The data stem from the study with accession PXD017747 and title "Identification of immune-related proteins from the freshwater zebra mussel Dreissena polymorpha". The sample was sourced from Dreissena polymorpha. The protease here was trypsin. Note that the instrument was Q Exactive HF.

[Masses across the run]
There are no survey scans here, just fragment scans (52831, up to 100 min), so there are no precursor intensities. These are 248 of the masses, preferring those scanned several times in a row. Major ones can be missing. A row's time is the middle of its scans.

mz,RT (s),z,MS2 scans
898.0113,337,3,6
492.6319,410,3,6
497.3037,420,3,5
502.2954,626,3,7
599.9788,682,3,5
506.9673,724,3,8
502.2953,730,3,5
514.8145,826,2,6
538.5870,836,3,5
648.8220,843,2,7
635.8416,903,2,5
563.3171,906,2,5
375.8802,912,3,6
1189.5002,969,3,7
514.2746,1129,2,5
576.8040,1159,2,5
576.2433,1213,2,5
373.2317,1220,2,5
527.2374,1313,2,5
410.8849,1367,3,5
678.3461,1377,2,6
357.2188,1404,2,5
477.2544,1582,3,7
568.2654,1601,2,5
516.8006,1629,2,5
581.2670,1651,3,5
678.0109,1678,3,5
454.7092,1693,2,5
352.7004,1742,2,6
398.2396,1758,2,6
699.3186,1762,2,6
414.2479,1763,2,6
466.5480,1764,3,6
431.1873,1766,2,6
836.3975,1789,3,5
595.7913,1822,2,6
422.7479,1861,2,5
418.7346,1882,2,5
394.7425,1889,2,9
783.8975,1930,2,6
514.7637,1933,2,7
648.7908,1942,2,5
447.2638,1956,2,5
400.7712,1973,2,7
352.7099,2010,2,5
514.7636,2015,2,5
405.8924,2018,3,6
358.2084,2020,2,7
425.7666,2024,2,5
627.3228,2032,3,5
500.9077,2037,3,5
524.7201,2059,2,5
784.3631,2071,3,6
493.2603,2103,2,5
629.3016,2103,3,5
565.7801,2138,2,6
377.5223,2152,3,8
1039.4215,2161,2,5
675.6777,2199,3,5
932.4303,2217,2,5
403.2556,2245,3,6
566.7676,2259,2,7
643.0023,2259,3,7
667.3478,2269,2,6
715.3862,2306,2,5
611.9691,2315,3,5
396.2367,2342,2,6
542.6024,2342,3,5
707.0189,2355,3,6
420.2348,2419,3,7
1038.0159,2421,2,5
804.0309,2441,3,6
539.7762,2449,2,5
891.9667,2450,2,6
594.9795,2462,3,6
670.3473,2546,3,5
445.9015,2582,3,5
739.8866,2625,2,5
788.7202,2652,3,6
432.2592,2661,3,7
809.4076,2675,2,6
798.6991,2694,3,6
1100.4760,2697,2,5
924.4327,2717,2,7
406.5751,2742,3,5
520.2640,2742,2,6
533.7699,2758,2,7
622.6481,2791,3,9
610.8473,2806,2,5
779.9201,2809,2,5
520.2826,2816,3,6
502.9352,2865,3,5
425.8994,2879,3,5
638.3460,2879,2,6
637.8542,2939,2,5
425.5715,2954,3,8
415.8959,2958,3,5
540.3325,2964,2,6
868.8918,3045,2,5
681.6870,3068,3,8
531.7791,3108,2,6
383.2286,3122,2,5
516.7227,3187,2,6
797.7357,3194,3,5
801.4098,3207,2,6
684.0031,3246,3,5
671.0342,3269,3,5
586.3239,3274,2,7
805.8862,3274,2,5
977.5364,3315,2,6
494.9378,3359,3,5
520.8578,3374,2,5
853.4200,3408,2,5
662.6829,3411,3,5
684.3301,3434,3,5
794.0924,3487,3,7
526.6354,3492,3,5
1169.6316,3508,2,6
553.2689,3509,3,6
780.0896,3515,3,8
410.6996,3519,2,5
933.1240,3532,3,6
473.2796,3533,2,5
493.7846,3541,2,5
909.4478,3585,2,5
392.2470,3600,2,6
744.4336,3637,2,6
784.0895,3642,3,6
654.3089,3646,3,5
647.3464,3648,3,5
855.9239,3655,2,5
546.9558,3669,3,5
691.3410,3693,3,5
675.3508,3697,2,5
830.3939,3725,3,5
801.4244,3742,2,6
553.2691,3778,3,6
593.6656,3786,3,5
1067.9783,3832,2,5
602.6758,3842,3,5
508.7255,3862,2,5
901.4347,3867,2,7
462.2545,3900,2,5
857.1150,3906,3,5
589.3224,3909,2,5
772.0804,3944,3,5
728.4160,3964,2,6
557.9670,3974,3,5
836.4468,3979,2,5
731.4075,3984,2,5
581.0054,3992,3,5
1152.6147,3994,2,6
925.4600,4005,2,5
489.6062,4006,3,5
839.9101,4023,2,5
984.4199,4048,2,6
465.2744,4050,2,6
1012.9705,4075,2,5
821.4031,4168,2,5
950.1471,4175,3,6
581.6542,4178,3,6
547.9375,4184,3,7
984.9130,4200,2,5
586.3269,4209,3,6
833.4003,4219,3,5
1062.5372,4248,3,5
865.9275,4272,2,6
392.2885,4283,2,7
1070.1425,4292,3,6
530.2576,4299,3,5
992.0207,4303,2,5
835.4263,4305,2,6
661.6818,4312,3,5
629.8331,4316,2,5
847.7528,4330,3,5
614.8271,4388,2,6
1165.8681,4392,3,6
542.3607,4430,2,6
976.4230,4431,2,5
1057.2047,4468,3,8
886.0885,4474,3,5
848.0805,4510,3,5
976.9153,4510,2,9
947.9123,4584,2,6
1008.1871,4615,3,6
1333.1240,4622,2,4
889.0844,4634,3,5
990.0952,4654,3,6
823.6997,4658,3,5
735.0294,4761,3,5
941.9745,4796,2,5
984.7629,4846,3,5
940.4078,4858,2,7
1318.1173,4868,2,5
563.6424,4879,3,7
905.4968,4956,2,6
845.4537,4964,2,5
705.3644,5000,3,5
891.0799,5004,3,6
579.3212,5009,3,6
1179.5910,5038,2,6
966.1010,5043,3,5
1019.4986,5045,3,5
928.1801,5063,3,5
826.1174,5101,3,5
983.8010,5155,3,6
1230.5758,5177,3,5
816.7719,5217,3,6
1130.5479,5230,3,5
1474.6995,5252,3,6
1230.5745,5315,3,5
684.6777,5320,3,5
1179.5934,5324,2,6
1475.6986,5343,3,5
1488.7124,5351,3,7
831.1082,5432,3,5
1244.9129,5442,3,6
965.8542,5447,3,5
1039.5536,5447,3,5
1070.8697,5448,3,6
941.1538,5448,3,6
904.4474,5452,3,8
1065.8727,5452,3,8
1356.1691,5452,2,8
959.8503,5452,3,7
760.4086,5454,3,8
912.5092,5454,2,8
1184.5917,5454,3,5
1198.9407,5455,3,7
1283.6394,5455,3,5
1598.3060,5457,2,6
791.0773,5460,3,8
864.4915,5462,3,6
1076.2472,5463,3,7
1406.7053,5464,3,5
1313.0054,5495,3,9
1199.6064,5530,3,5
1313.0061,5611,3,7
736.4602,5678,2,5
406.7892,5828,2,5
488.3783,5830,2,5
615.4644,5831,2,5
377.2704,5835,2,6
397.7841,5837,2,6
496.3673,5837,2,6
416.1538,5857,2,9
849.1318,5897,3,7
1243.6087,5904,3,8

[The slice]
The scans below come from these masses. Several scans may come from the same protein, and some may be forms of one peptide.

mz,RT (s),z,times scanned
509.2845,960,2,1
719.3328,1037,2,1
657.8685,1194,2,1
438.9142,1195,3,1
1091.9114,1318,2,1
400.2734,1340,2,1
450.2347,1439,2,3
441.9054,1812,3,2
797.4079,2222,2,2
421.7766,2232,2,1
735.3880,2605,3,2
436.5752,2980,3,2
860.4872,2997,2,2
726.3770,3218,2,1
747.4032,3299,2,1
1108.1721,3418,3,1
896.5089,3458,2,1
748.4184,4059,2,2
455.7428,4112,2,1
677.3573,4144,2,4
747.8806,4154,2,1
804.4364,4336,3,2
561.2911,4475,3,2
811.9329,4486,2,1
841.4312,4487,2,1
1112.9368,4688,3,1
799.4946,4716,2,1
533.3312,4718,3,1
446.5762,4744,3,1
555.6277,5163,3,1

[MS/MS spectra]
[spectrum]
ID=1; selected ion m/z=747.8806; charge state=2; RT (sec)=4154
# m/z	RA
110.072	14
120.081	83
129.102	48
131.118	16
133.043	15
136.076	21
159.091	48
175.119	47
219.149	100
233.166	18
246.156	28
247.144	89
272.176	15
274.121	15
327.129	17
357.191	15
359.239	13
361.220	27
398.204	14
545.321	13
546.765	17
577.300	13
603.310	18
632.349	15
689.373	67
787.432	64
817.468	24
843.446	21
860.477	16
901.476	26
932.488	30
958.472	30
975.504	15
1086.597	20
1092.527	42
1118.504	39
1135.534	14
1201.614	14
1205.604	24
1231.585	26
Possible peptides: no reliable match

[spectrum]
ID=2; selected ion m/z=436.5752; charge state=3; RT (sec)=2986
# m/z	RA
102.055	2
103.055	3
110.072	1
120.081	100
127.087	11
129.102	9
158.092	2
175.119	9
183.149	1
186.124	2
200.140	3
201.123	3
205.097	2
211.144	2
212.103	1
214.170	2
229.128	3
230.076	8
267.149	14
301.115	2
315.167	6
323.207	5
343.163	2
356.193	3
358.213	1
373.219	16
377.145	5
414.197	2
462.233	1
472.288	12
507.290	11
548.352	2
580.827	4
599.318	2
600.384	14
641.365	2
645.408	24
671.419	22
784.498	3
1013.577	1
Possible peptides:
1. FFGGDIAKVPTR (very high)
Source protein: Glucosamine-6-phosphate isomerase (DPMN_115620, A0A9D4QTI7)
Annotation: 175.119 -> y1, 373.219 -> y3, 472.288 -> y4, 600.384 -> y5, 671.419 -> y6, 784.498 -> y7, 1013.577 -> y10, 507.290 -> y10^2, 580.827 -> y11^2, 158.092 -> y1-NH3, 356.193 -> y3-NH3, 267.149 -> a2, 200.140 -> AK internal, 205.097 -> FG internal, 230.076 -> GGD internal, 343.163 -> GGDI internal, 377.145 -> FGGD internal, 120.081 -> Imm-F

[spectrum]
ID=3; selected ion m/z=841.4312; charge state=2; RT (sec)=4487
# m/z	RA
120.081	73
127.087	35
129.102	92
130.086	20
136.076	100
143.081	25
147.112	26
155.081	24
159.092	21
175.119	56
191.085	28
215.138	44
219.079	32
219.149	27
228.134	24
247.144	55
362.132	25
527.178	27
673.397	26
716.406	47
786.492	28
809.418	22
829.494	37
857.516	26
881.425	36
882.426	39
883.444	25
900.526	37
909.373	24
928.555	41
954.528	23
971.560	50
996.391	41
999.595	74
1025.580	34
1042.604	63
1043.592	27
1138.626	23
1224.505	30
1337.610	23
Possible peptides:
1. YSEM(ox)IAAALGALK(carb)ER (moderate)
Source protein: H15 domain-containing protein (DPMN_003384, A0A9D4RUR2), if the peptide is right
Annotation: 175.119 -> y1, 716.406 -> y6, 829.494 -> y7, 900.526 -> y8, 971.560 -> y9, 1042.604 -> y10, 527.178 -> b4, 954.528 -> y9-NH3, 1025.580 -> y10-NH3, 362.132 -> b3-H2O, 136.076 -> Imm-Y

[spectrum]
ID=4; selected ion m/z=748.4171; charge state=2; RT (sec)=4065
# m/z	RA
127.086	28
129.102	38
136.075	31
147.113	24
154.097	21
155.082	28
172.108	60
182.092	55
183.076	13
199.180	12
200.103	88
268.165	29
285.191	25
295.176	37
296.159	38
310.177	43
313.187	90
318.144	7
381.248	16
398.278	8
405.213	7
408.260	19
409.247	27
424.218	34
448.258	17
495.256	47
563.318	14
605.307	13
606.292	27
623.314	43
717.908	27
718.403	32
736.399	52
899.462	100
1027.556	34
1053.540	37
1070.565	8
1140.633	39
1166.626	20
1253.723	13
Possible peptides:
1. QAILK(carb)YIQANYK (high)
Source protein: H15 domain-containing protein (DPMN_003384, A0A9D4RUR2)
Annotation: 147.113 -> y1, 310.177 -> y2, 424.218 -> y3, 495.256 -> y4, 623.314 -> y5, 736.399 -> y6, 899.462 -> y7, 1070.565 -> y8, 200.103 -> b2, 313.187 -> b3, 129.102 -> y1-H2O, 606.292 -> y5-NH3, 1053.540 -> y8-NH3, 1166.626 -> y9-NH3, 182.092 -> b2-H2O, 183.076 -> b2-NH3, 295.176 -> b3-H2O, 296.159 -> b3-NH3, 408.260 -> b4-H2O, 409.247 -> b4-NH3, 172.108 -> a2, 285.191 -> a3, 398.278 -> ILK(carb) internal, 405.213 -> YIQ internal, 448.258 -> LK(carb)Y internal, 136.075 -> Imm-Y

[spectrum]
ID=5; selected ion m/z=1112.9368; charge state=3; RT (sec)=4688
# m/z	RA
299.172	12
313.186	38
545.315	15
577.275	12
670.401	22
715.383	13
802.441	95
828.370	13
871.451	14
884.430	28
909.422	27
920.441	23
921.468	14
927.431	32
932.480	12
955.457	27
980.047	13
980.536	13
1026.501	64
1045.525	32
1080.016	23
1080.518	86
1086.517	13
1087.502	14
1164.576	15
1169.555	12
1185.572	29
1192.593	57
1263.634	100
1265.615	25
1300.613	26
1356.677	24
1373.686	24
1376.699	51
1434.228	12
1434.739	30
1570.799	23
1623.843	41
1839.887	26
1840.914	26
Possible peptides:
1. KIVQAGGIQLFLGGIGPDGHIAFNEPGSSLVSR as its M+2 isotope (low)
2. KIVQAGGIQ(deam)LFLGGIGPDGHIAFNEPGSSLVSR as its M+1 isotope (very low)
Source protein: Glucosamine-6-phosphate isomerase (DPMN_115620, A0A9D4QTI7), if the peptide is right
Annotation (first sequence): 802.441 -> y8, 1045.525 -> y10, 1192.593 -> y11, 1263.634 -> y12, 1376.699 -> y13, 1570.799 -> y15, 1839.887 -> y18, 920.441 -> y18^2, 980.047 -> b20^2, 299.172 -> VQA internal

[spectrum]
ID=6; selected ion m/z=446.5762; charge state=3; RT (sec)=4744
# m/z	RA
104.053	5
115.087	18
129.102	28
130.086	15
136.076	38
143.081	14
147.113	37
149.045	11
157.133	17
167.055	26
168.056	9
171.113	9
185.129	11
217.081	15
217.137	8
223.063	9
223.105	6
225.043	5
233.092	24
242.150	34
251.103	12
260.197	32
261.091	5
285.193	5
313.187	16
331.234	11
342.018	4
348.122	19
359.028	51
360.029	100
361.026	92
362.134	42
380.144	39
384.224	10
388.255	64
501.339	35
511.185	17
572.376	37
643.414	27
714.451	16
Possible peptides:
1. YSEMIAAALGALK (very high)
Source protein: H15 domain-containing protein (DPMN_003384, A0A9D4RUR2)
Annotation: 147.113 -> y1, 260.197 -> y2, 331.234 -> y3, 388.255 -> y4, 501.339 -> y5, 572.376 -> y6, 643.414 -> y7, 714.451 -> y8, 251.103 -> b2, 380.144 -> b3, 511.185 -> b4, 129.102 -> y1-H2O, 130.086 -> y1-NH3, 233.092 -> b2-H2O, 362.134 -> b3-H2O, 223.105 -> a2, 115.087 -> AA-CO internal, 143.081 -> AA internal, 157.133 -> IA-CO internal, 171.113 -> LG internal, 185.129 -> IA internal, 217.081 -> SE internal, 242.150 -> ALG internal, 261.091 -> EM internal, 313.187 -> AALG internal, 348.122 -> SEM internal, 104.053 -> Imm-M, 136.076 -> Imm-Y

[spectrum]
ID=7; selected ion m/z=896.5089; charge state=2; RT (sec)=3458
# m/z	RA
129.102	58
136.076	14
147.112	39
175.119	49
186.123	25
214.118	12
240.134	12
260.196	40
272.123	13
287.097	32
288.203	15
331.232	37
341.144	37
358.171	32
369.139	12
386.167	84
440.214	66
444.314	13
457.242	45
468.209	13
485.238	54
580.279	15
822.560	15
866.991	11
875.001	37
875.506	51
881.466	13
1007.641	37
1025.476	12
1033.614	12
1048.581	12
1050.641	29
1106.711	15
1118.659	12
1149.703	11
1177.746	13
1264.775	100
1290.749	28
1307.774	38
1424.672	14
Possible peptides: unidentified

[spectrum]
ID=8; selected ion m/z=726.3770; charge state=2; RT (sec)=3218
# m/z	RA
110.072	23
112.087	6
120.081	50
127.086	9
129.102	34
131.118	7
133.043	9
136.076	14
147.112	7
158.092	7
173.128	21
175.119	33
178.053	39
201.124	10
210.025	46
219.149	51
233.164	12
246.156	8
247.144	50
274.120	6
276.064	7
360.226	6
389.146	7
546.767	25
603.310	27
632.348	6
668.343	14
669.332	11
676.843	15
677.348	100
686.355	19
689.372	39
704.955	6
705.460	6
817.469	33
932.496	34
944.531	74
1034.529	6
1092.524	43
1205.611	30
Possible peptides:
1. VFLC(cam)DKGSWIAR (very high)
Source protein: Uncharacterized protein (DPMN_152533, A0A9D4FJQ2)
Annotation: 175.119 -> y1, 246.156 -> y2, 632.348 -> y5, 689.372 -> y6, 817.469 -> y7, 932.496 -> y8, 1092.524 -> y9, 546.767 -> y9^2, 1205.611 -> y10, 603.310 -> y10^2, 676.843 -> y11^2, 247.144 -> b2, 360.226 -> b3, 158.092 -> y1-NH3, 219.149 -> a2, 274.120 -> LC(cam) internal, 276.064 -> C(cam)D internal, 112.087 -> Imm-R-NH3, 120.081 -> Imm-F, 133.043 -> Imm-C(cam)

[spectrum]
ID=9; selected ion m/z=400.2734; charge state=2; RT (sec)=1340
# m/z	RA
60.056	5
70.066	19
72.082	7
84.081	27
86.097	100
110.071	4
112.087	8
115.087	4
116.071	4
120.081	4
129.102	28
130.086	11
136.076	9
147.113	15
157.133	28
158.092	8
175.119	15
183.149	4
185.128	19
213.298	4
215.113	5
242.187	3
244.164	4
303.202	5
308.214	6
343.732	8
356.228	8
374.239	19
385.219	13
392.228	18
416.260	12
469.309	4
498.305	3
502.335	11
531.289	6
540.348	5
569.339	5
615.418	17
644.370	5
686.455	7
Possible peptides:
1. LALKAGVK (high)
Source protein: H15 domain-containing protein (DPMN_003384, A0A9D4RUR2)
Annotation: 147.113 -> y1, 303.202 -> y3, 374.239 -> y4, 502.335 -> y5, 615.418 -> y6, 308.214 -> y6^2, 686.455 -> y7, 343.732 -> y7^2, 185.128 -> b2, 129.102 -> y1-H2O, 130.086 -> y1-NH3, 356.228 -> y4-H2O, 157.133 -> a2, 242.187 -> LK internal, 72.082 -> Imm-V, 84.081 -> Imm-K-NH3, 86.097 -> Imm-L/I
Probably mixed in: RLDIAGR (2+, m/z 400.74): 175.119 -> y1, 385.219 -> b3, 416.260 -> y4, 498.305 -> b4, 531.289 -> y5, 569.339 -> b5, 644.370 -> y6

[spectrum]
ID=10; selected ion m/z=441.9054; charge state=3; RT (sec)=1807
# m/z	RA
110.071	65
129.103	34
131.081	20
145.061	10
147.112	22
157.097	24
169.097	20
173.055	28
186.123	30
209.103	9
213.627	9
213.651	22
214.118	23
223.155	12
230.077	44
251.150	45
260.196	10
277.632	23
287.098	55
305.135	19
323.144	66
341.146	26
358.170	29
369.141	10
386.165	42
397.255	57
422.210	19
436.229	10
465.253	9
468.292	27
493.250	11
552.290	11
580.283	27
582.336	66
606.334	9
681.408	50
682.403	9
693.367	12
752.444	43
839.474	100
Possible peptides:
1. VGDNVSAVNAHLK (very high)
Source protein: H15 domain-containing protein (DPMN_003384, A0A9D4RUR2)
Annotation: 147.112 -> y1, 260.196 -> y2, 397.255 -> y3, 468.292 -> y4, 582.336 -> y5, 681.408 -> y6, 752.444 -> y7, 839.474 -> y8, 157.097 -> b2, 386.165 -> b4, 369.141 -> b4-NH3, 129.103 -> a2, 358.170 -> a4, 436.229 -> parent-NH3^3, 145.061 -> GD-CO internal, 173.055 -> GD internal, 186.123 -> NV-CO internal, 209.103 -> AH internal, 214.118 -> NV internal, 223.155 -> HL-CO internal, 230.077 -> DN internal, 251.150 -> HL internal, 287.098 -> GDN internal, 323.144 -> NAH internal, 110.071 -> Imm-H

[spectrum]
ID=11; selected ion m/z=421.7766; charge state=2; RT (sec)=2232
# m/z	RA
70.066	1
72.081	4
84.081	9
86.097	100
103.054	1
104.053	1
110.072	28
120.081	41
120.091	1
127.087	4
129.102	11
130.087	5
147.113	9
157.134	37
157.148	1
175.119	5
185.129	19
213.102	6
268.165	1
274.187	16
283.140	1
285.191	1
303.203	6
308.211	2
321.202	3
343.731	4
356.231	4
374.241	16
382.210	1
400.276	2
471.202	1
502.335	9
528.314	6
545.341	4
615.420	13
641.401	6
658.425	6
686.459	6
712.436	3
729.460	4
Relative to scan 9, the neutral mass is about 43.01 Da heavier. Recurring here: that scan's b2, y1, y3 and y4. Shifted by that mass: that scan's y5 to 545.341, y6 to 658.425, y7 to 729.460.
Possible peptides:
1. LALK(carb)AGVK (high)
Source protein: H15 domain-containing protein (DPMN_003384, A0A9D4RUR2)
Annotation: 147.113 -> y1, 303.203 -> y3, 374.241 -> y4, 545.341 -> y5, 658.425 -> y6, 729.460 -> y7, 185.129 -> b2, 129.102 -> y1-H2O, 130.087 -> y1-NH3, 285.191 -> y3-H2O, 356.231 -> y4-H2O, 528.314 -> y5-NH3, 641.401 -> y6-NH3, 321.202 -> y6-NH3^2, 712.436 -> y7-NH3, 157.134 -> a2, 72.081 -> Imm-V, 84.081 -> Imm-K-NH3, 86.097 -> Imm-L/I

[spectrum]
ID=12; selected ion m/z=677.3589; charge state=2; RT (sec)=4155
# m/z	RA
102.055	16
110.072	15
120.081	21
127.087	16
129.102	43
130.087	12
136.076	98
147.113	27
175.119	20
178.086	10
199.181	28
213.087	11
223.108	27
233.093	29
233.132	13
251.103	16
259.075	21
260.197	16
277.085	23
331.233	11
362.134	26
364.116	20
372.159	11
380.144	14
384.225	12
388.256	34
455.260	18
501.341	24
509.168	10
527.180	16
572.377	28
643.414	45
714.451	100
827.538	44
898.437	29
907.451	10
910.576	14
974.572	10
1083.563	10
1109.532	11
Against scan 6, this peptide measures about 16.00 Da heavier. The peaks in common include scan 6's y1, y2, y3, y4, y5, y6, y7 and y8. Moved by the same mass: that scan's b4 to 527.180.
Possible peptides:
1. YSEM(ox)IAAALGALK (very high)
Source protein: H15 domain-containing protein (DPMN_003384, A0A9D4RUR2)
Annotation: 147.113 -> y1, 260.197 -> y2, 331.233 -> y3, 388.256 -> y4, 501.341 -> y5, 572.377 -> y6, 643.414 -> y7, 714.451 -> y8, 827.538 -> y9, 974.572 -> y10, 251.103 -> b2, 380.144 -> b3, 527.180 -> b4, 129.102 -> y1-H2O, 130.087 -> y1-NH3, 910.576 -> y10-CH4SO, 233.093 -> b2-H2O, 362.134 -> b3-H2O, 509.168 -> b4-H2O, 223.108 -> a2, 259.075 -> EM(ox)-H2O internal, 277.085 -> EM(ox) internal, 364.116 -> SEM(ox) internal, 102.055 -> Imm-E, 136.076 -> Imm-Y

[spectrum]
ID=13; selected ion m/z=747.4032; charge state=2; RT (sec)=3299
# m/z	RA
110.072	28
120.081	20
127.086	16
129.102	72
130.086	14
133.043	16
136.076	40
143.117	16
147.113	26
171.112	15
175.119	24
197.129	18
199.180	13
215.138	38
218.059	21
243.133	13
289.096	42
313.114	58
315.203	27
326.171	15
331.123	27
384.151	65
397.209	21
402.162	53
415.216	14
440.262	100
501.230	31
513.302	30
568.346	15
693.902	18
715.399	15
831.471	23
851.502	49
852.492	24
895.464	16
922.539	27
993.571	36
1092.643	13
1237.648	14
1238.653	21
Possible peptides:
1. (carb)-ADTAVAAPVAAPTPAK (high)
Source protein: H15 domain-containing protein (DPMN_003384, A0A9D4RUR2)
Annotation: 147.113 -> y1, 315.203 -> y3, 513.302 -> y5, 851.502 -> y9, 922.539 -> y10, 993.571 -> y11, 1092.643 -> y12, 331.123 -> b3, 402.162 -> b4, 501.230 -> b5, 129.102 -> y1-H2O, 130.086 -> y1-NH3, 313.114 -> b3-H2O, 384.151 -> b4-H2O

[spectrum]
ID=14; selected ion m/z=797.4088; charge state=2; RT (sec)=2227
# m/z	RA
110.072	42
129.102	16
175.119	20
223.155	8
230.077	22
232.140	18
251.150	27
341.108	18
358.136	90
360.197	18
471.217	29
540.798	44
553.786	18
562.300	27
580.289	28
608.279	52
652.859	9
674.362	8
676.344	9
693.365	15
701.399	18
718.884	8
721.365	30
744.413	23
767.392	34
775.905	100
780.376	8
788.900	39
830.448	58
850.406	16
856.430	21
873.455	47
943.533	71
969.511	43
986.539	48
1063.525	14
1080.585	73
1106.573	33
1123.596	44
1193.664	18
Possible peptides: unidentified

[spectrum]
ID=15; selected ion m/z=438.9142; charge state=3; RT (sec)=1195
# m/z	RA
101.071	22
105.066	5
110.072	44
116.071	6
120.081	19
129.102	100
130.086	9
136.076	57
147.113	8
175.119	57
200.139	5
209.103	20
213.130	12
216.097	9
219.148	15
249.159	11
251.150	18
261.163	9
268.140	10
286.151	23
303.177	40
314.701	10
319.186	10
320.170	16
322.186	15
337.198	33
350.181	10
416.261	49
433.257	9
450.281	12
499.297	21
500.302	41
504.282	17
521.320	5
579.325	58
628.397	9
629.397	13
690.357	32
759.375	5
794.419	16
Possible peptides:
1. KAHLASQYIQR (very high)
Source protein: RRM domain-containing protein (DPMN_183031, A0A9D4I554)
Annotation: 175.119 -> y1, 303.177 -> y2, 416.261 -> y3, 579.325 -> y4, 794.419 -> y6, 200.139 -> b2, 337.198 -> b3, 450.281 -> b4, 521.320 -> b5, 261.163 -> b5^2, 286.151 -> y2-NH3, 690.357 -> y5-NH3, 319.186 -> b3-H2O, 320.170 -> b3-NH3, 433.257 -> b4-NH3, 209.103 -> AH internal, 216.097 -> SQ internal, 251.150 -> HL internal, 322.186 -> AHL internal, 101.071 -> Imm-Q, 110.072 -> Imm-H, 136.076 -> Imm-Y

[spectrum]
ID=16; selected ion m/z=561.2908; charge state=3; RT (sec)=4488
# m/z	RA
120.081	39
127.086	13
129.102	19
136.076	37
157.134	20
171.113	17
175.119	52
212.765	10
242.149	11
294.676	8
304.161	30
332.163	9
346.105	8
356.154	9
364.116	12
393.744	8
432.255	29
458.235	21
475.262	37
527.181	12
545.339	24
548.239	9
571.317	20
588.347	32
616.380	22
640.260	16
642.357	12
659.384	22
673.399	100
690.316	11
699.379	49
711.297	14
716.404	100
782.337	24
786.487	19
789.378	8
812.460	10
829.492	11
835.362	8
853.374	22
Relative to scan 12, the neutral mass is about 328.15 Da heavier. The peaks in common include scan 12's b4. Shifted by that mass: that scan's y1 to 475.262 (y3 here), y2 to 588.347 (y4 here), y3 to 659.384 (y5 here), y4 to 716.404 (y6 here), y5 to 829.492 (y7 here).
Possible peptides:
1. YSEM(ox)IAAALGALK(carb)ER (high)
Source protein: H15 domain-containing protein (DPMN_003384, A0A9D4RUR2)
Annotation: 175.119 -> y1, 304.161 -> y2, 475.262 -> y3, 588.347 -> y4, 294.676 -> y4^2, 659.384 -> y5, 716.404 -> y6, 829.492 -> y7, 527.181 -> b4, 640.260 -> b5, 711.297 -> b6, 782.337 -> b7, 853.374 -> b8, 458.235 -> y3-NH3, 571.317 -> y4-NH3, 642.357 -> y5-NH3, 699.379 -> y6-NH3, 812.460 -> y7-NH3, 789.378 -> b8-CH4SO, 835.362 -> b8-H2O, 171.113 -> LG internal, 242.149 -> ALG internal, 332.163 -> M(ox)IA internal, 346.105 -> SEM(ox)-H2O internal, 364.116 -> SEM(ox) internal, 136.076 -> Imm-Y

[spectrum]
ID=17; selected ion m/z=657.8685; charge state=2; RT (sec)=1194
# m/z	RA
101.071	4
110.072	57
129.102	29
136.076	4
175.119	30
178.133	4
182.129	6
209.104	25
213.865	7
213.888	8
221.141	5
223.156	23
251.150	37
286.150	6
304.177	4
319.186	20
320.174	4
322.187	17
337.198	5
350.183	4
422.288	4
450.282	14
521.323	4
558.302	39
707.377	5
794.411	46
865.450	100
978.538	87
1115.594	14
Same neutral mass as scan 15, in a different charge state and at about the same time. Recurring here: that scan's b3, b4, b5, y1 and y6.
Possible peptides:
1. KAHLASQYIQR (very high)
Source protein: RRM domain-containing protein (DPMN_183031, A0A9D4I554)
Annotation: 175.119 -> y1, 707.377 -> y5, 794.411 -> y6, 865.450 -> y7, 978.538 -> y8, 1115.594 -> y9, 558.302 -> y9^2, 337.198 -> b3, 450.282 -> b4, 521.323 -> b5, 286.150 -> y2-NH3, 182.129 -> b2-H2O, 319.186 -> b3-H2O, 320.174 -> b3-NH3, 422.288 -> a4, 209.104 -> AH internal, 223.156 -> HL-CO internal, 251.150 -> HL internal, 322.187 -> AHL internal, 101.071 -> Imm-Q, 110.072 -> Imm-H, 136.076 -> Imm-Y

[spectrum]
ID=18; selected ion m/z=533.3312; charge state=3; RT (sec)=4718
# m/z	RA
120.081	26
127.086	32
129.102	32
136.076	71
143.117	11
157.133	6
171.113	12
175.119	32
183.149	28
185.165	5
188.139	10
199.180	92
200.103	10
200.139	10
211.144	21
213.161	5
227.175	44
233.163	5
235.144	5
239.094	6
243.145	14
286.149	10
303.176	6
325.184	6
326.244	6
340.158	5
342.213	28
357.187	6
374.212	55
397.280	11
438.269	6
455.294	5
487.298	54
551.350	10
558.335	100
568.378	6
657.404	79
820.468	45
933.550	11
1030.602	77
Possible peptides:
1. IIVAK(carb)PLYVALAQR (high)
Source protein: RRM domain-containing protein (DPMN_183031, A0A9D4I554)
Annotation: 175.119 -> y1, 303.176 -> y2, 374.212 -> y3, 487.298 -> y4, 558.335 -> y5, 657.404 -> y6, 820.468 -> y7, 933.550 -> y8, 1030.602 -> y9, 227.175 -> b2, 326.244 -> b3, 397.280 -> b4, 568.378 -> b5, 286.149 -> y2-NH3, 357.187 -> y3-NH3, 551.350 -> b5-NH3, 199.180 -> a2, 143.117 -> VA-CO internal, 171.113 -> VA internal, 183.149 -> PL-CO internal, 185.165 -> IV-CO internal, 200.103 -> AQ internal, 211.144 -> PL internal, 213.161 -> IV internal, 243.145 -> AK(carb) internal, 342.213 -> VAK(carb) internal, 455.294 -> IVAK(carb) internal, 136.076 -> Imm-Y

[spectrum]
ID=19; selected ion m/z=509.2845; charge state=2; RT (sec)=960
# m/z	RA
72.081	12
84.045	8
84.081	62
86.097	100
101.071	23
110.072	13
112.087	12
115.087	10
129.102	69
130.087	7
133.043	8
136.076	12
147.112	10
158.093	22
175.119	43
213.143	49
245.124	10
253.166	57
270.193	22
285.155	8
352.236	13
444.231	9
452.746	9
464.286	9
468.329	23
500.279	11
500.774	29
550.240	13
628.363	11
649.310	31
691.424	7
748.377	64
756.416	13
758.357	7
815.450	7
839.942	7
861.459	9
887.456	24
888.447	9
Possible peptides:
1. IRVVC(cam)QSR (very high)
Source protein: Uncharacterized protein (DPMN_152533, A0A9D4FJQ2)
Annotation: 175.119 -> y1, 550.240 -> y4, 649.310 -> y5, 748.377 -> y6, 452.746 -> y7^2, 270.193 -> b2, 468.329 -> b4, 628.363 -> b5, 756.416 -> b6, 158.093 -> y1-NH3, 245.124 -> y2-NH3, 887.456 -> y7-NH3, 444.231 -> y7-NH3^2, 253.166 -> b2-NH3, 352.236 -> b3-NH3, 500.279 -> parent-H2O^2, 500.774 -> parent-NH3^2, 72.081 -> Imm-V, 84.045 -> Imm-Q-NH3, 86.097 -> Imm-L/I, 101.071 -> Imm-Q, 112.087 -> Imm-R-NH3, 133.043 -> Imm-C(cam)

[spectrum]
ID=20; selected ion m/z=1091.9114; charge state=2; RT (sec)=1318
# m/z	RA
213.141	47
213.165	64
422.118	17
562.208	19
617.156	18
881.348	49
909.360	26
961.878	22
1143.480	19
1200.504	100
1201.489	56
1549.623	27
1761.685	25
Possible peptides:
1. C(cam)TC(cam)PDGYEGPHC(cam)QQASC(cam)R (high)
Source protein: Uncharacterized protein (DPMN_152533, A0A9D4FJQ2)
Annotation: 909.360 -> y7, 1143.480 -> y9, 1200.504 -> y10, 1549.623 -> y13, 1761.685 -> y15, 881.348 -> y15^2, 422.118 -> b3

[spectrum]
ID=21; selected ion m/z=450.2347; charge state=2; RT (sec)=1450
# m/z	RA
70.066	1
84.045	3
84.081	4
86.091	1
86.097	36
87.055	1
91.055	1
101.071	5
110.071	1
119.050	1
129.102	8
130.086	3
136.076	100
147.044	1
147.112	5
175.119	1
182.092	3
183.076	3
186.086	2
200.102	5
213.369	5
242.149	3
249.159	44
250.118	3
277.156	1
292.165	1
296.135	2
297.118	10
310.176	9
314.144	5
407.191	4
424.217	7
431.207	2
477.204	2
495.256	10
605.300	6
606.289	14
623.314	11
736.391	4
Against scan 4, the neutral mass is about 596.36 Da lighter. Shared peaks include scan 4's y1, y2, y3, y4, y5 and y6.
Possible peptides:
1. YIQANYK (very high)
Source protein: H15 domain-containing protein (DPMN_003384, A0A9D4RUR2)
Annotation: 147.112 -> y1, 310.176 -> y2, 424.217 -> y3, 495.256 -> y4, 623.314 -> y5, 736.391 -> y6, 277.156 -> b2, 129.102 -> y1-H2O, 130.086 -> y1-NH3, 292.165 -> y2-H2O, 407.191 -> y3-NH3, 606.289 -> y5-NH3, 249.159 -> a2, 186.086 -> AN internal, 200.102 -> QA internal, 242.149 -> IQ internal, 314.144 -> QAN internal, 84.045 -> Imm-Q-NH3, 84.081 -> Imm-K-NH3, 86.097 -> Imm-L/I, 87.055 -> Imm-N, 101.071 -> Imm-Q, 136.076 -> Imm-Y

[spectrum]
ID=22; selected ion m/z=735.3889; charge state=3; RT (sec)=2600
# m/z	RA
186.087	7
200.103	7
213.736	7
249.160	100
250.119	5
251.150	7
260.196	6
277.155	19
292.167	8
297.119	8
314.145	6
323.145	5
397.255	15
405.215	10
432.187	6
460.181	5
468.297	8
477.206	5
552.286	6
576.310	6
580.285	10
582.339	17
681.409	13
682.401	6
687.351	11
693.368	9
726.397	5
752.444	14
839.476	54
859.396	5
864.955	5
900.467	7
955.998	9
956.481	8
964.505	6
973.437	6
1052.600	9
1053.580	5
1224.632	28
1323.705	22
Compared with scan 10, the neutral mass is about 880.45 Da heavier. The peaks in common include scan 10's y2, y3, y4, y5, y6, y7 and y8.
Possible peptides:
1. YIQANYKVGDNVSAVNAHLK (very high)
Source protein: H15 domain-containing protein (DPMN_003384, A0A9D4RUR2)
Annotation: 260.196 -> y2, 397.255 -> y3, 468.297 -> y4, 582.339 -> y5, 681.409 -> y6, 752.444 -> y7, 839.476 -> y8, 1052.600 -> y10, 1224.632 -> y12, 1323.705 -> y13, 726.397 -> y14^2, 864.955 -> y16^2, 900.467 -> y17^2, 964.505 -> y18^2, 277.155 -> b2, 405.215 -> b3, 955.998 -> y18-NH3^2, 249.160 -> a2, 186.087 -> AN internal, 200.103 -> QA internal, 251.150 -> HL internal, 292.167 -> YK internal, 314.145 -> QAN internal, 323.145 -> NAH internal

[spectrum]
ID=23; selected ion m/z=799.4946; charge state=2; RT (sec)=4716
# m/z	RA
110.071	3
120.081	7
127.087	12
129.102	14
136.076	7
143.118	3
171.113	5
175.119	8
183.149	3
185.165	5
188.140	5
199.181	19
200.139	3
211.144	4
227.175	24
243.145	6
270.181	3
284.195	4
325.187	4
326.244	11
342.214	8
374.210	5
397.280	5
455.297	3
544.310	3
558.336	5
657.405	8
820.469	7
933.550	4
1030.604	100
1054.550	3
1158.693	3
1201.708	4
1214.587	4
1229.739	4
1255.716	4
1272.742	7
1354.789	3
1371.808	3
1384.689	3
Same neutral mass as scan 18, in a different charge state and at about the same time. Shared peaks include scan 18's b3, b4, y1, y5, y6, y7, y8 and y9.
Possible peptides:
1. IIVAK(carb)PLYVALAQR (high)
Source protein: RRM domain-containing protein (DPMN_183031, A0A9D4I554)
Annotation: 175.119 -> y1, 558.336 -> y5, 657.405 -> y6, 820.469 -> y7, 933.550 -> y8, 1030.604 -> y9, 1201.708 -> y10, 1272.742 -> y11, 1371.808 -> y12, 227.175 -> b2, 326.244 -> b3, 397.280 -> b4, 1255.716 -> y11-NH3, 1354.789 -> y12-NH3, 199.181 -> a2, 143.118 -> VA-CO internal, 171.113 -> VA internal, 183.149 -> PL-CO internal, 211.144 -> PL internal, 243.145 -> AK(carb) internal, 284.195 -> IVA internal, 342.214 -> VAK(carb) internal, 374.210 -> PLY internal, 455.297 -> IVAK(carb) internal, 544.310 -> PLYVA internal, 136.076 -> Imm-Y

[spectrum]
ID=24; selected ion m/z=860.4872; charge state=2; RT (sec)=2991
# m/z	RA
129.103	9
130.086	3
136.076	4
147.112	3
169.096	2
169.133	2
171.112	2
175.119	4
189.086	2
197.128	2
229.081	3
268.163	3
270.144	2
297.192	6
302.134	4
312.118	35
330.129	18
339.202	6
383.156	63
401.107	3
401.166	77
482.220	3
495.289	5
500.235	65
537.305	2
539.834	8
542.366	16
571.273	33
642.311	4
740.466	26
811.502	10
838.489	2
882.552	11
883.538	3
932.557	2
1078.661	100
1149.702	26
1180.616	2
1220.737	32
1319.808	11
Possible peptides:
1. (ac)-ADTAVAAPVAAPTPAKVK (very high)
Source protein: H15 domain-containing protein (DPMN_003384, A0A9D4RUR2)
Annotation: 147.112 -> y1, 542.366 -> y5, 740.466 -> y7, 811.502 -> y8, 1078.661 -> y11, 539.834 -> y11^2, 1149.702 -> y12, 1220.737 -> y13, 1319.808 -> y14, 229.081 -> b2, 330.129 -> b3, 401.166 -> b4, 500.235 -> b5, 571.273 -> b6, 642.311 -> b7, 129.103 -> y1-H2O, 130.086 -> y1-NH3, 312.118 -> b3-H2O, 383.156 -> b4-H2O, 482.220 -> b5-H2O, 302.134 -> a3, 169.096 -> AP internal, 169.133 -> PV-CO internal, 171.112 -> AV internal, 197.128 -> PV internal, 270.144 -> APT internal, 297.192 -> PAK internal, 339.202 -> VAAP internal, 495.289 -> PTPAK internal, 537.305 -> PVAAPT internal

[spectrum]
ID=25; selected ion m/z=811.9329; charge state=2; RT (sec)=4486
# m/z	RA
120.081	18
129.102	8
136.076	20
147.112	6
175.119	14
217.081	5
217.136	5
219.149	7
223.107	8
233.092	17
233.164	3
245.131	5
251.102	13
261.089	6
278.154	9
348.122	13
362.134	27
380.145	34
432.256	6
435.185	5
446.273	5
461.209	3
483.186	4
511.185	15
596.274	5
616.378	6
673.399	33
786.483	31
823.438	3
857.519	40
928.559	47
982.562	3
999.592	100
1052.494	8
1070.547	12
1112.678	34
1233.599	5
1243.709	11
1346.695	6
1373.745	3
Against scan 6, the neutral mass is about 285.14 Da heavier. Recurring here: that scan's b2, b3 and b4. Moved by the same mass: scan 6's y1 to 432.256 (y3 here), y3 to 616.378 (y5 here), y4 to 673.399 (y6 here), y5 to 786.483 (y7 here), y6 to 857.519 (y8 here).
Possible peptides:
1. YSEMIAAALGALKER (very high)
Source protein: H15 domain-containing protein (DPMN_003384, A0A9D4RUR2)
Annotation: 175.119 -> y1, 432.256 -> y3, 616.378 -> y5, 673.399 -> y6, 786.483 -> y7, 857.519 -> y8, 928.559 -> y9, 999.592 -> y10, 1112.678 -> y11, 1243.709 -> y12, 251.102 -> b2, 380.145 -> b3, 511.185 -> b4, 982.562 -> y10-NH3, 233.092 -> b2-H2O, 362.134 -> b3-H2O, 223.107 -> a2, 217.081 -> SE internal, 217.136 -> MI-CO internal, 245.131 -> MI internal, 261.089 -> EM internal, 348.122 -> SEM internal, 461.209 -> SEMI internal, 136.076 -> Imm-Y

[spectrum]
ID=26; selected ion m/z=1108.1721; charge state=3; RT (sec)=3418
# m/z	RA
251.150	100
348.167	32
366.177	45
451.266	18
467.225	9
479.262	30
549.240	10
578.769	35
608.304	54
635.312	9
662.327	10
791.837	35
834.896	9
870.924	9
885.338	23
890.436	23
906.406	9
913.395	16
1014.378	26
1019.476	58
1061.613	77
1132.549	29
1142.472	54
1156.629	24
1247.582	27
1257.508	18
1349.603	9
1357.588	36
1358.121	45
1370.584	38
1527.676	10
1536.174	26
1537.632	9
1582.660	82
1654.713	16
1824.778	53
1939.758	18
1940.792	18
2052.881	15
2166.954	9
Possible peptides:
1. HIDIEPENAHLLDGNAPDLDKEC(cam)EEYER as its M+1 isotope (very high)
Source protein: Glucosamine-6-phosphate isomerase (DPMN_115620, A0A9D4QTI7)
Annotation: 467.225 -> y3, 885.338 -> y6, 1014.378 -> y7, 1142.472 -> y8, 1257.508 -> y9, 1370.584 -> y10, 1582.660 -> y12, 791.837 -> y12^2, 1824.778 -> y15, 2052.881 -> y17, 1357.588 -> y23^2, 1536.174 -> y26^2, 251.150 -> b2, 366.177 -> b3, 479.262 -> b4, 608.304 -> b5, 1019.476 -> b9, 578.769 -> b10^2, 635.312 -> b11^2, 834.896 -> b15^2, 1527.676 -> y26-NH3^2, 348.167 -> b3-H2O, 451.266 -> a4, 549.240 -> PENAH internal, 662.327 -> PENAHL internal

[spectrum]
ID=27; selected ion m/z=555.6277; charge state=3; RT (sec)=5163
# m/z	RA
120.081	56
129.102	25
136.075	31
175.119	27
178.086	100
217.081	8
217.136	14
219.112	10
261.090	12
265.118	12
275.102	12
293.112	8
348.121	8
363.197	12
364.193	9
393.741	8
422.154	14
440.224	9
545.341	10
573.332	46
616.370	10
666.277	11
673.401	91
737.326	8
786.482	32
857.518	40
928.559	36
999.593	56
Against scan 25, the neutral mass is about 42.01 Da heavier. Recurring here: that scan's y1, y5, y6, y7, y8, y9 and y10. Shifted by that mass: that scan's b2 to 293.112, b3 to 422.154.
Possible peptides:
1. (ac)-YSEMIAAALGALKER (high)
Source protein: H15 domain-containing protein (DPMN_003384, A0A9D4RUR2)
Annotation: 175.119 -> y1, 545.341 -> y4, 616.370 -> y5, 673.401 -> y6, 786.482 -> y7, 393.741 -> y7^2, 857.518 -> y8, 928.559 -> y9, 999.593 -> y10, 293.112 -> b2, 422.154 -> b3, 666.277 -> b5, 737.326 -> b6, 275.102 -> b2-H2O, 178.086 -> a1, 265.118 -> a2, 217.081 -> SE internal, 261.090 -> EM internal, 348.121 -> SEM internal, 136.075 -> Imm-Y

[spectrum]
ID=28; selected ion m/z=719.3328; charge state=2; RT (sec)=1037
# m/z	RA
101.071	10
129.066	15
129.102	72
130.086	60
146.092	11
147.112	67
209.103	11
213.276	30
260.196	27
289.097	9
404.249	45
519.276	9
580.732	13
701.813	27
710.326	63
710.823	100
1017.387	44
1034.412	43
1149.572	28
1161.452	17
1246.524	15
Possible peptides:
1. QC(cam)TC(cam)NRVDGSLK (high)
Source protein: Uncharacterized protein (DPMN_152533, A0A9D4FJQ2)
Annotation: 147.112 -> y1, 260.196 -> y2, 404.249 -> y4, 519.276 -> y5, 1149.572 -> y10, 289.097 -> b2, 1034.412 -> b8, 129.102 -> y1-H2O, 130.086 -> y1-NH3, 1017.387 -> b8-NH3, 580.732 -> b10-H2O^2, 101.071 -> a1, 710.326 -> parent-H2O^2, 710.823 -> parent-NH3^2

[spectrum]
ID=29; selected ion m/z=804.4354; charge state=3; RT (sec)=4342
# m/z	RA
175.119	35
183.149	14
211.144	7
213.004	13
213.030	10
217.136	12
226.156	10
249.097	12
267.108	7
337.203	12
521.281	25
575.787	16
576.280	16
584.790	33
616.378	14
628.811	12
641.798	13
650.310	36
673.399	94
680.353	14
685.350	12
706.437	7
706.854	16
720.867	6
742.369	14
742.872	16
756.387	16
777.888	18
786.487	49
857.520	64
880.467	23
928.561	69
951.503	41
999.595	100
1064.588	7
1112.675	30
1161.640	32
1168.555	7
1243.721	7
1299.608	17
Against scan 25, this peptide measures about 788.43 Da heavier. Recurring here: that scan's y5, y6, y7, y8, y9, y10, y11 and y12. Shifted by that mass: that scan's b4 to 1299.608 (b11 here).
Possible peptides:
1. KPASHPK(carb)YSEMIAAALGALKER (moderate)
Source protein: H15 domain-containing protein (DPMN_003384, A0A9D4RUR2), if the peptide is right
Annotation: 175.119 -> y1, 616.378 -> y5, 673.399 -> y6, 337.203 -> y6^2, 786.487 -> y7, 857.520 -> y8, 928.561 -> y9, 999.595 -> y10, 1112.675 -> y11, 1243.721 -> y12, 226.156 -> b2, 521.281 -> b5, 584.790 -> b10^2, 1299.608 -> b11, 650.310 -> b11^2, 706.854 -> b12^2, 742.369 -> b13^2, 777.888 -> b14^2, 575.787 -> b10-H2O^2, 576.280 -> b10-NH3^2, 641.798 -> b11-NH3^2, 742.872 -> b13^2 isotope

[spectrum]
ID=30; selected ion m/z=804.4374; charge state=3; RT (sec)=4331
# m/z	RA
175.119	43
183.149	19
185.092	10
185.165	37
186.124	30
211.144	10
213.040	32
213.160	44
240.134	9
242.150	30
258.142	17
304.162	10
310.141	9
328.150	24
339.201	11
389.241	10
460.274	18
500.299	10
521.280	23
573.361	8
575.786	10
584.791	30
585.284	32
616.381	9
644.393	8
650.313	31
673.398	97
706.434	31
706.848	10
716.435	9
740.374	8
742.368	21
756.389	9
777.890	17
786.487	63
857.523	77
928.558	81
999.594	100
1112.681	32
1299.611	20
Possible peptides:
1. KPASHPK(carb)YSEMIAAALGALKER (very low)
Source protein: H15 domain-containing protein (DPMN_003384, A0A9D4RUR2), if the peptide is right
Annotation: 175.119 -> y1, 304.162 -> y2, 616.381 -> y5, 673.398 -> y6, 786.487 -> y7, 857.523 -> y8, 928.558 -> y9, 999.594 -> y10, 500.299 -> y10^2, 1112.681 -> y11, 521.280 -> b5, 584.791 -> b10^2, 1299.611 -> b11, 650.313 -> b11^2, 706.848 -> b12^2, 742.368 -> b13^2, 777.890 -> b14^2, 575.786 -> b10-H2O^2, 240.134 -> KE-H2O internal, 242.150 -> ALG internal, 258.142 -> KE internal

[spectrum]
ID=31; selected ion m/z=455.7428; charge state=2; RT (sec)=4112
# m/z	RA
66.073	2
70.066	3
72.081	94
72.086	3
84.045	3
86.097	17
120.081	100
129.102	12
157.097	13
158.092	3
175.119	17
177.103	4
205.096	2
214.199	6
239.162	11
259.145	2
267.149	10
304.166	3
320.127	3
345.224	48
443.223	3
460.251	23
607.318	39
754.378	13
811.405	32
Possible peptides:
1. VGFMK(carb)TGK (very low)
Source protein: Xanthine dehydrogenase (DPMN_101836, A0A9D4LLS0), if the peptide is right
Annotation: 607.318 -> y5, 754.378 -> y6, 811.405 -> y7, 157.097 -> b2, 304.166 -> b3, 129.102 -> a2, 177.103 -> GF-CO internal, 205.096 -> GF internal, 72.081 -> Imm-V, 120.081 -> Imm-F

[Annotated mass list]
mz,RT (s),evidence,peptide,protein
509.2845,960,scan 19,IRVVC(cam)QSR,Uncharacterized protein (A0A9D4FJQ2)
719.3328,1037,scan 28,QC(cam)TC(cam)NRVDGSLK,Uncharacterized protein (A0A9D4FJQ2)
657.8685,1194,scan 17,KAHLASQYIQR,RRM domain-containing protein (A0A9D4I554)
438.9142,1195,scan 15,KAHLASQYIQR,RRM domain-containing protein (A0A9D4I554)
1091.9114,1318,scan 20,C(cam)TC(cam)PDGYEGPHC(cam)QQASC(cam)R,Uncharacterized protein (A0A9D4FJQ2)
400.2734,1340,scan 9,LALKAGVK,H15 domain-containing protein (A0A9D4RUR2)
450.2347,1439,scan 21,YIQANYK,H15 domain-containing protein (A0A9D4RUR2)
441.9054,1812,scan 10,VGDNVSAVNAHLK,H15 domain-containing protein (A0A9D4RUR2)
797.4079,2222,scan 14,not assigned,-
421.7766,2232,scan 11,LALK(carb)AGVK,H15 domain-containing protein (A0A9D4RUR2)
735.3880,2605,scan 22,YIQANYKVGDNVSAVNAHLK,H15 domain-containing protein (A0A9D4RUR2)
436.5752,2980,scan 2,FFGGDIAKVPTR,Glucosamine-6-phosphate isomerase (A0A9D4QTI7)
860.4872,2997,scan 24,(ac)-ADTAVAAPVAAPTPAKVK,H15 domain-containing protein (A0A9D4RUR2)
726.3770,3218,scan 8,VFLC(cam)DKGSWIAR,Uncharacterized protein (A0A9D4FJQ2)
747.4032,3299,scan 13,(carb)-ADTAVAAPVAAPTPAK,H15 domain-containing protein (A0A9D4RUR2)
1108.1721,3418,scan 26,HIDIEPENAHLLDGNAPDLDKEC(cam)EEYER as its M+1 isotope,Glucosamine-6-phosphate isomerase (A0A9D4QTI7)
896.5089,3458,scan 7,not assigned,-
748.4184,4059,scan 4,QAILK(carb)YIQANYK,H15 domain-containing protein (A0A9D4RUR2)
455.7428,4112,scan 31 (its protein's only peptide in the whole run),VGFMK(carb)TGK (only a guess),"Xanthine dehydrogenase (A0A9D4LLS0), if the peptide is right (rests on one peptide)"
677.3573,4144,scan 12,YSEM(ox)IAAALGALK,H15 domain-containing protein (A0A9D4RUR2)
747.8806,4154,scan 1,not assigned,-
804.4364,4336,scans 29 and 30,KPASHPK(carb)YSEMIAAALGALKER (uncertain),"H15 domain-containing protein (A0A9D4RUR2), if the peptide is right"
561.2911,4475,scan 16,YSEM(ox)IAAALGALK(carb)ER,H15 domain-containing protein (A0A9D4RUR2)
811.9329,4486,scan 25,YSEMIAAALGALKER,H15 domain-containing protein (A0A9D4RUR2)
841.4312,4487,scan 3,YSEM(ox)IAAALGALK(carb)ER (uncertain),"H15 domain-containing protein (A0A9D4RUR2), if the peptide is right"
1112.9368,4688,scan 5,KIVQAGGIQLFLGGIGPDGHIAFNEPGSSLVSR as its M+2 isotope (uncertain),"Glucosamine-6-phosphate isomerase (A0A9D4QTI7), if the peptide is right"
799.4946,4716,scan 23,IIVAK(carb)PLYVALAQR,RRM domain-containing protein (A0A9D4I554)
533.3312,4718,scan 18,IIVAK(carb)PLYVALAQR,RRM domain-containing protein (A0A9D4I554)
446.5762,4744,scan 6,YSEMIAAALGALK,H15 domain-containing protein (A0A9D4RUR2)
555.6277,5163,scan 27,(ac)-YSEMIAAALGALKER,H15 domain-containing protein (A0A9D4RUR2)

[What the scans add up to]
- Scans 2 and 26: 2 peptides of Glucosamine-6-phosphate isomerase (DPMN_115620, A0A9D4QTI7). These scans cover residues 96-123 and 173-184 of its 270 residues. Scan 5 may belong here too.
- Scans 4, 6, 9, 10, 11, 12, 13, 16, 21, 22, 24, 25 and 27: 9 peptides of H15 domain-containing protein (DPMN_003384, A0A9D4RUR2). These scans cover residues 2-19, 33-47 and 53-85 of its 199 residues. Scans 3, 29 and 30 may belong here too.
- Scans 8, 19, 20 and 28: 4 peptides of Uncharacterized protein (DPMN_152533, A0A9D4FJQ2). These scans cover residues 161-172, 218-225, 619-636 and 815-826 of its 898 residues.
- Scans 15, 17, 18 and 23: 2 peptides of RRM domain-containing protein (DPMN_183031, A0A9D4I554). These scans cover residues 50-63 and 68-78 of its 139 residues.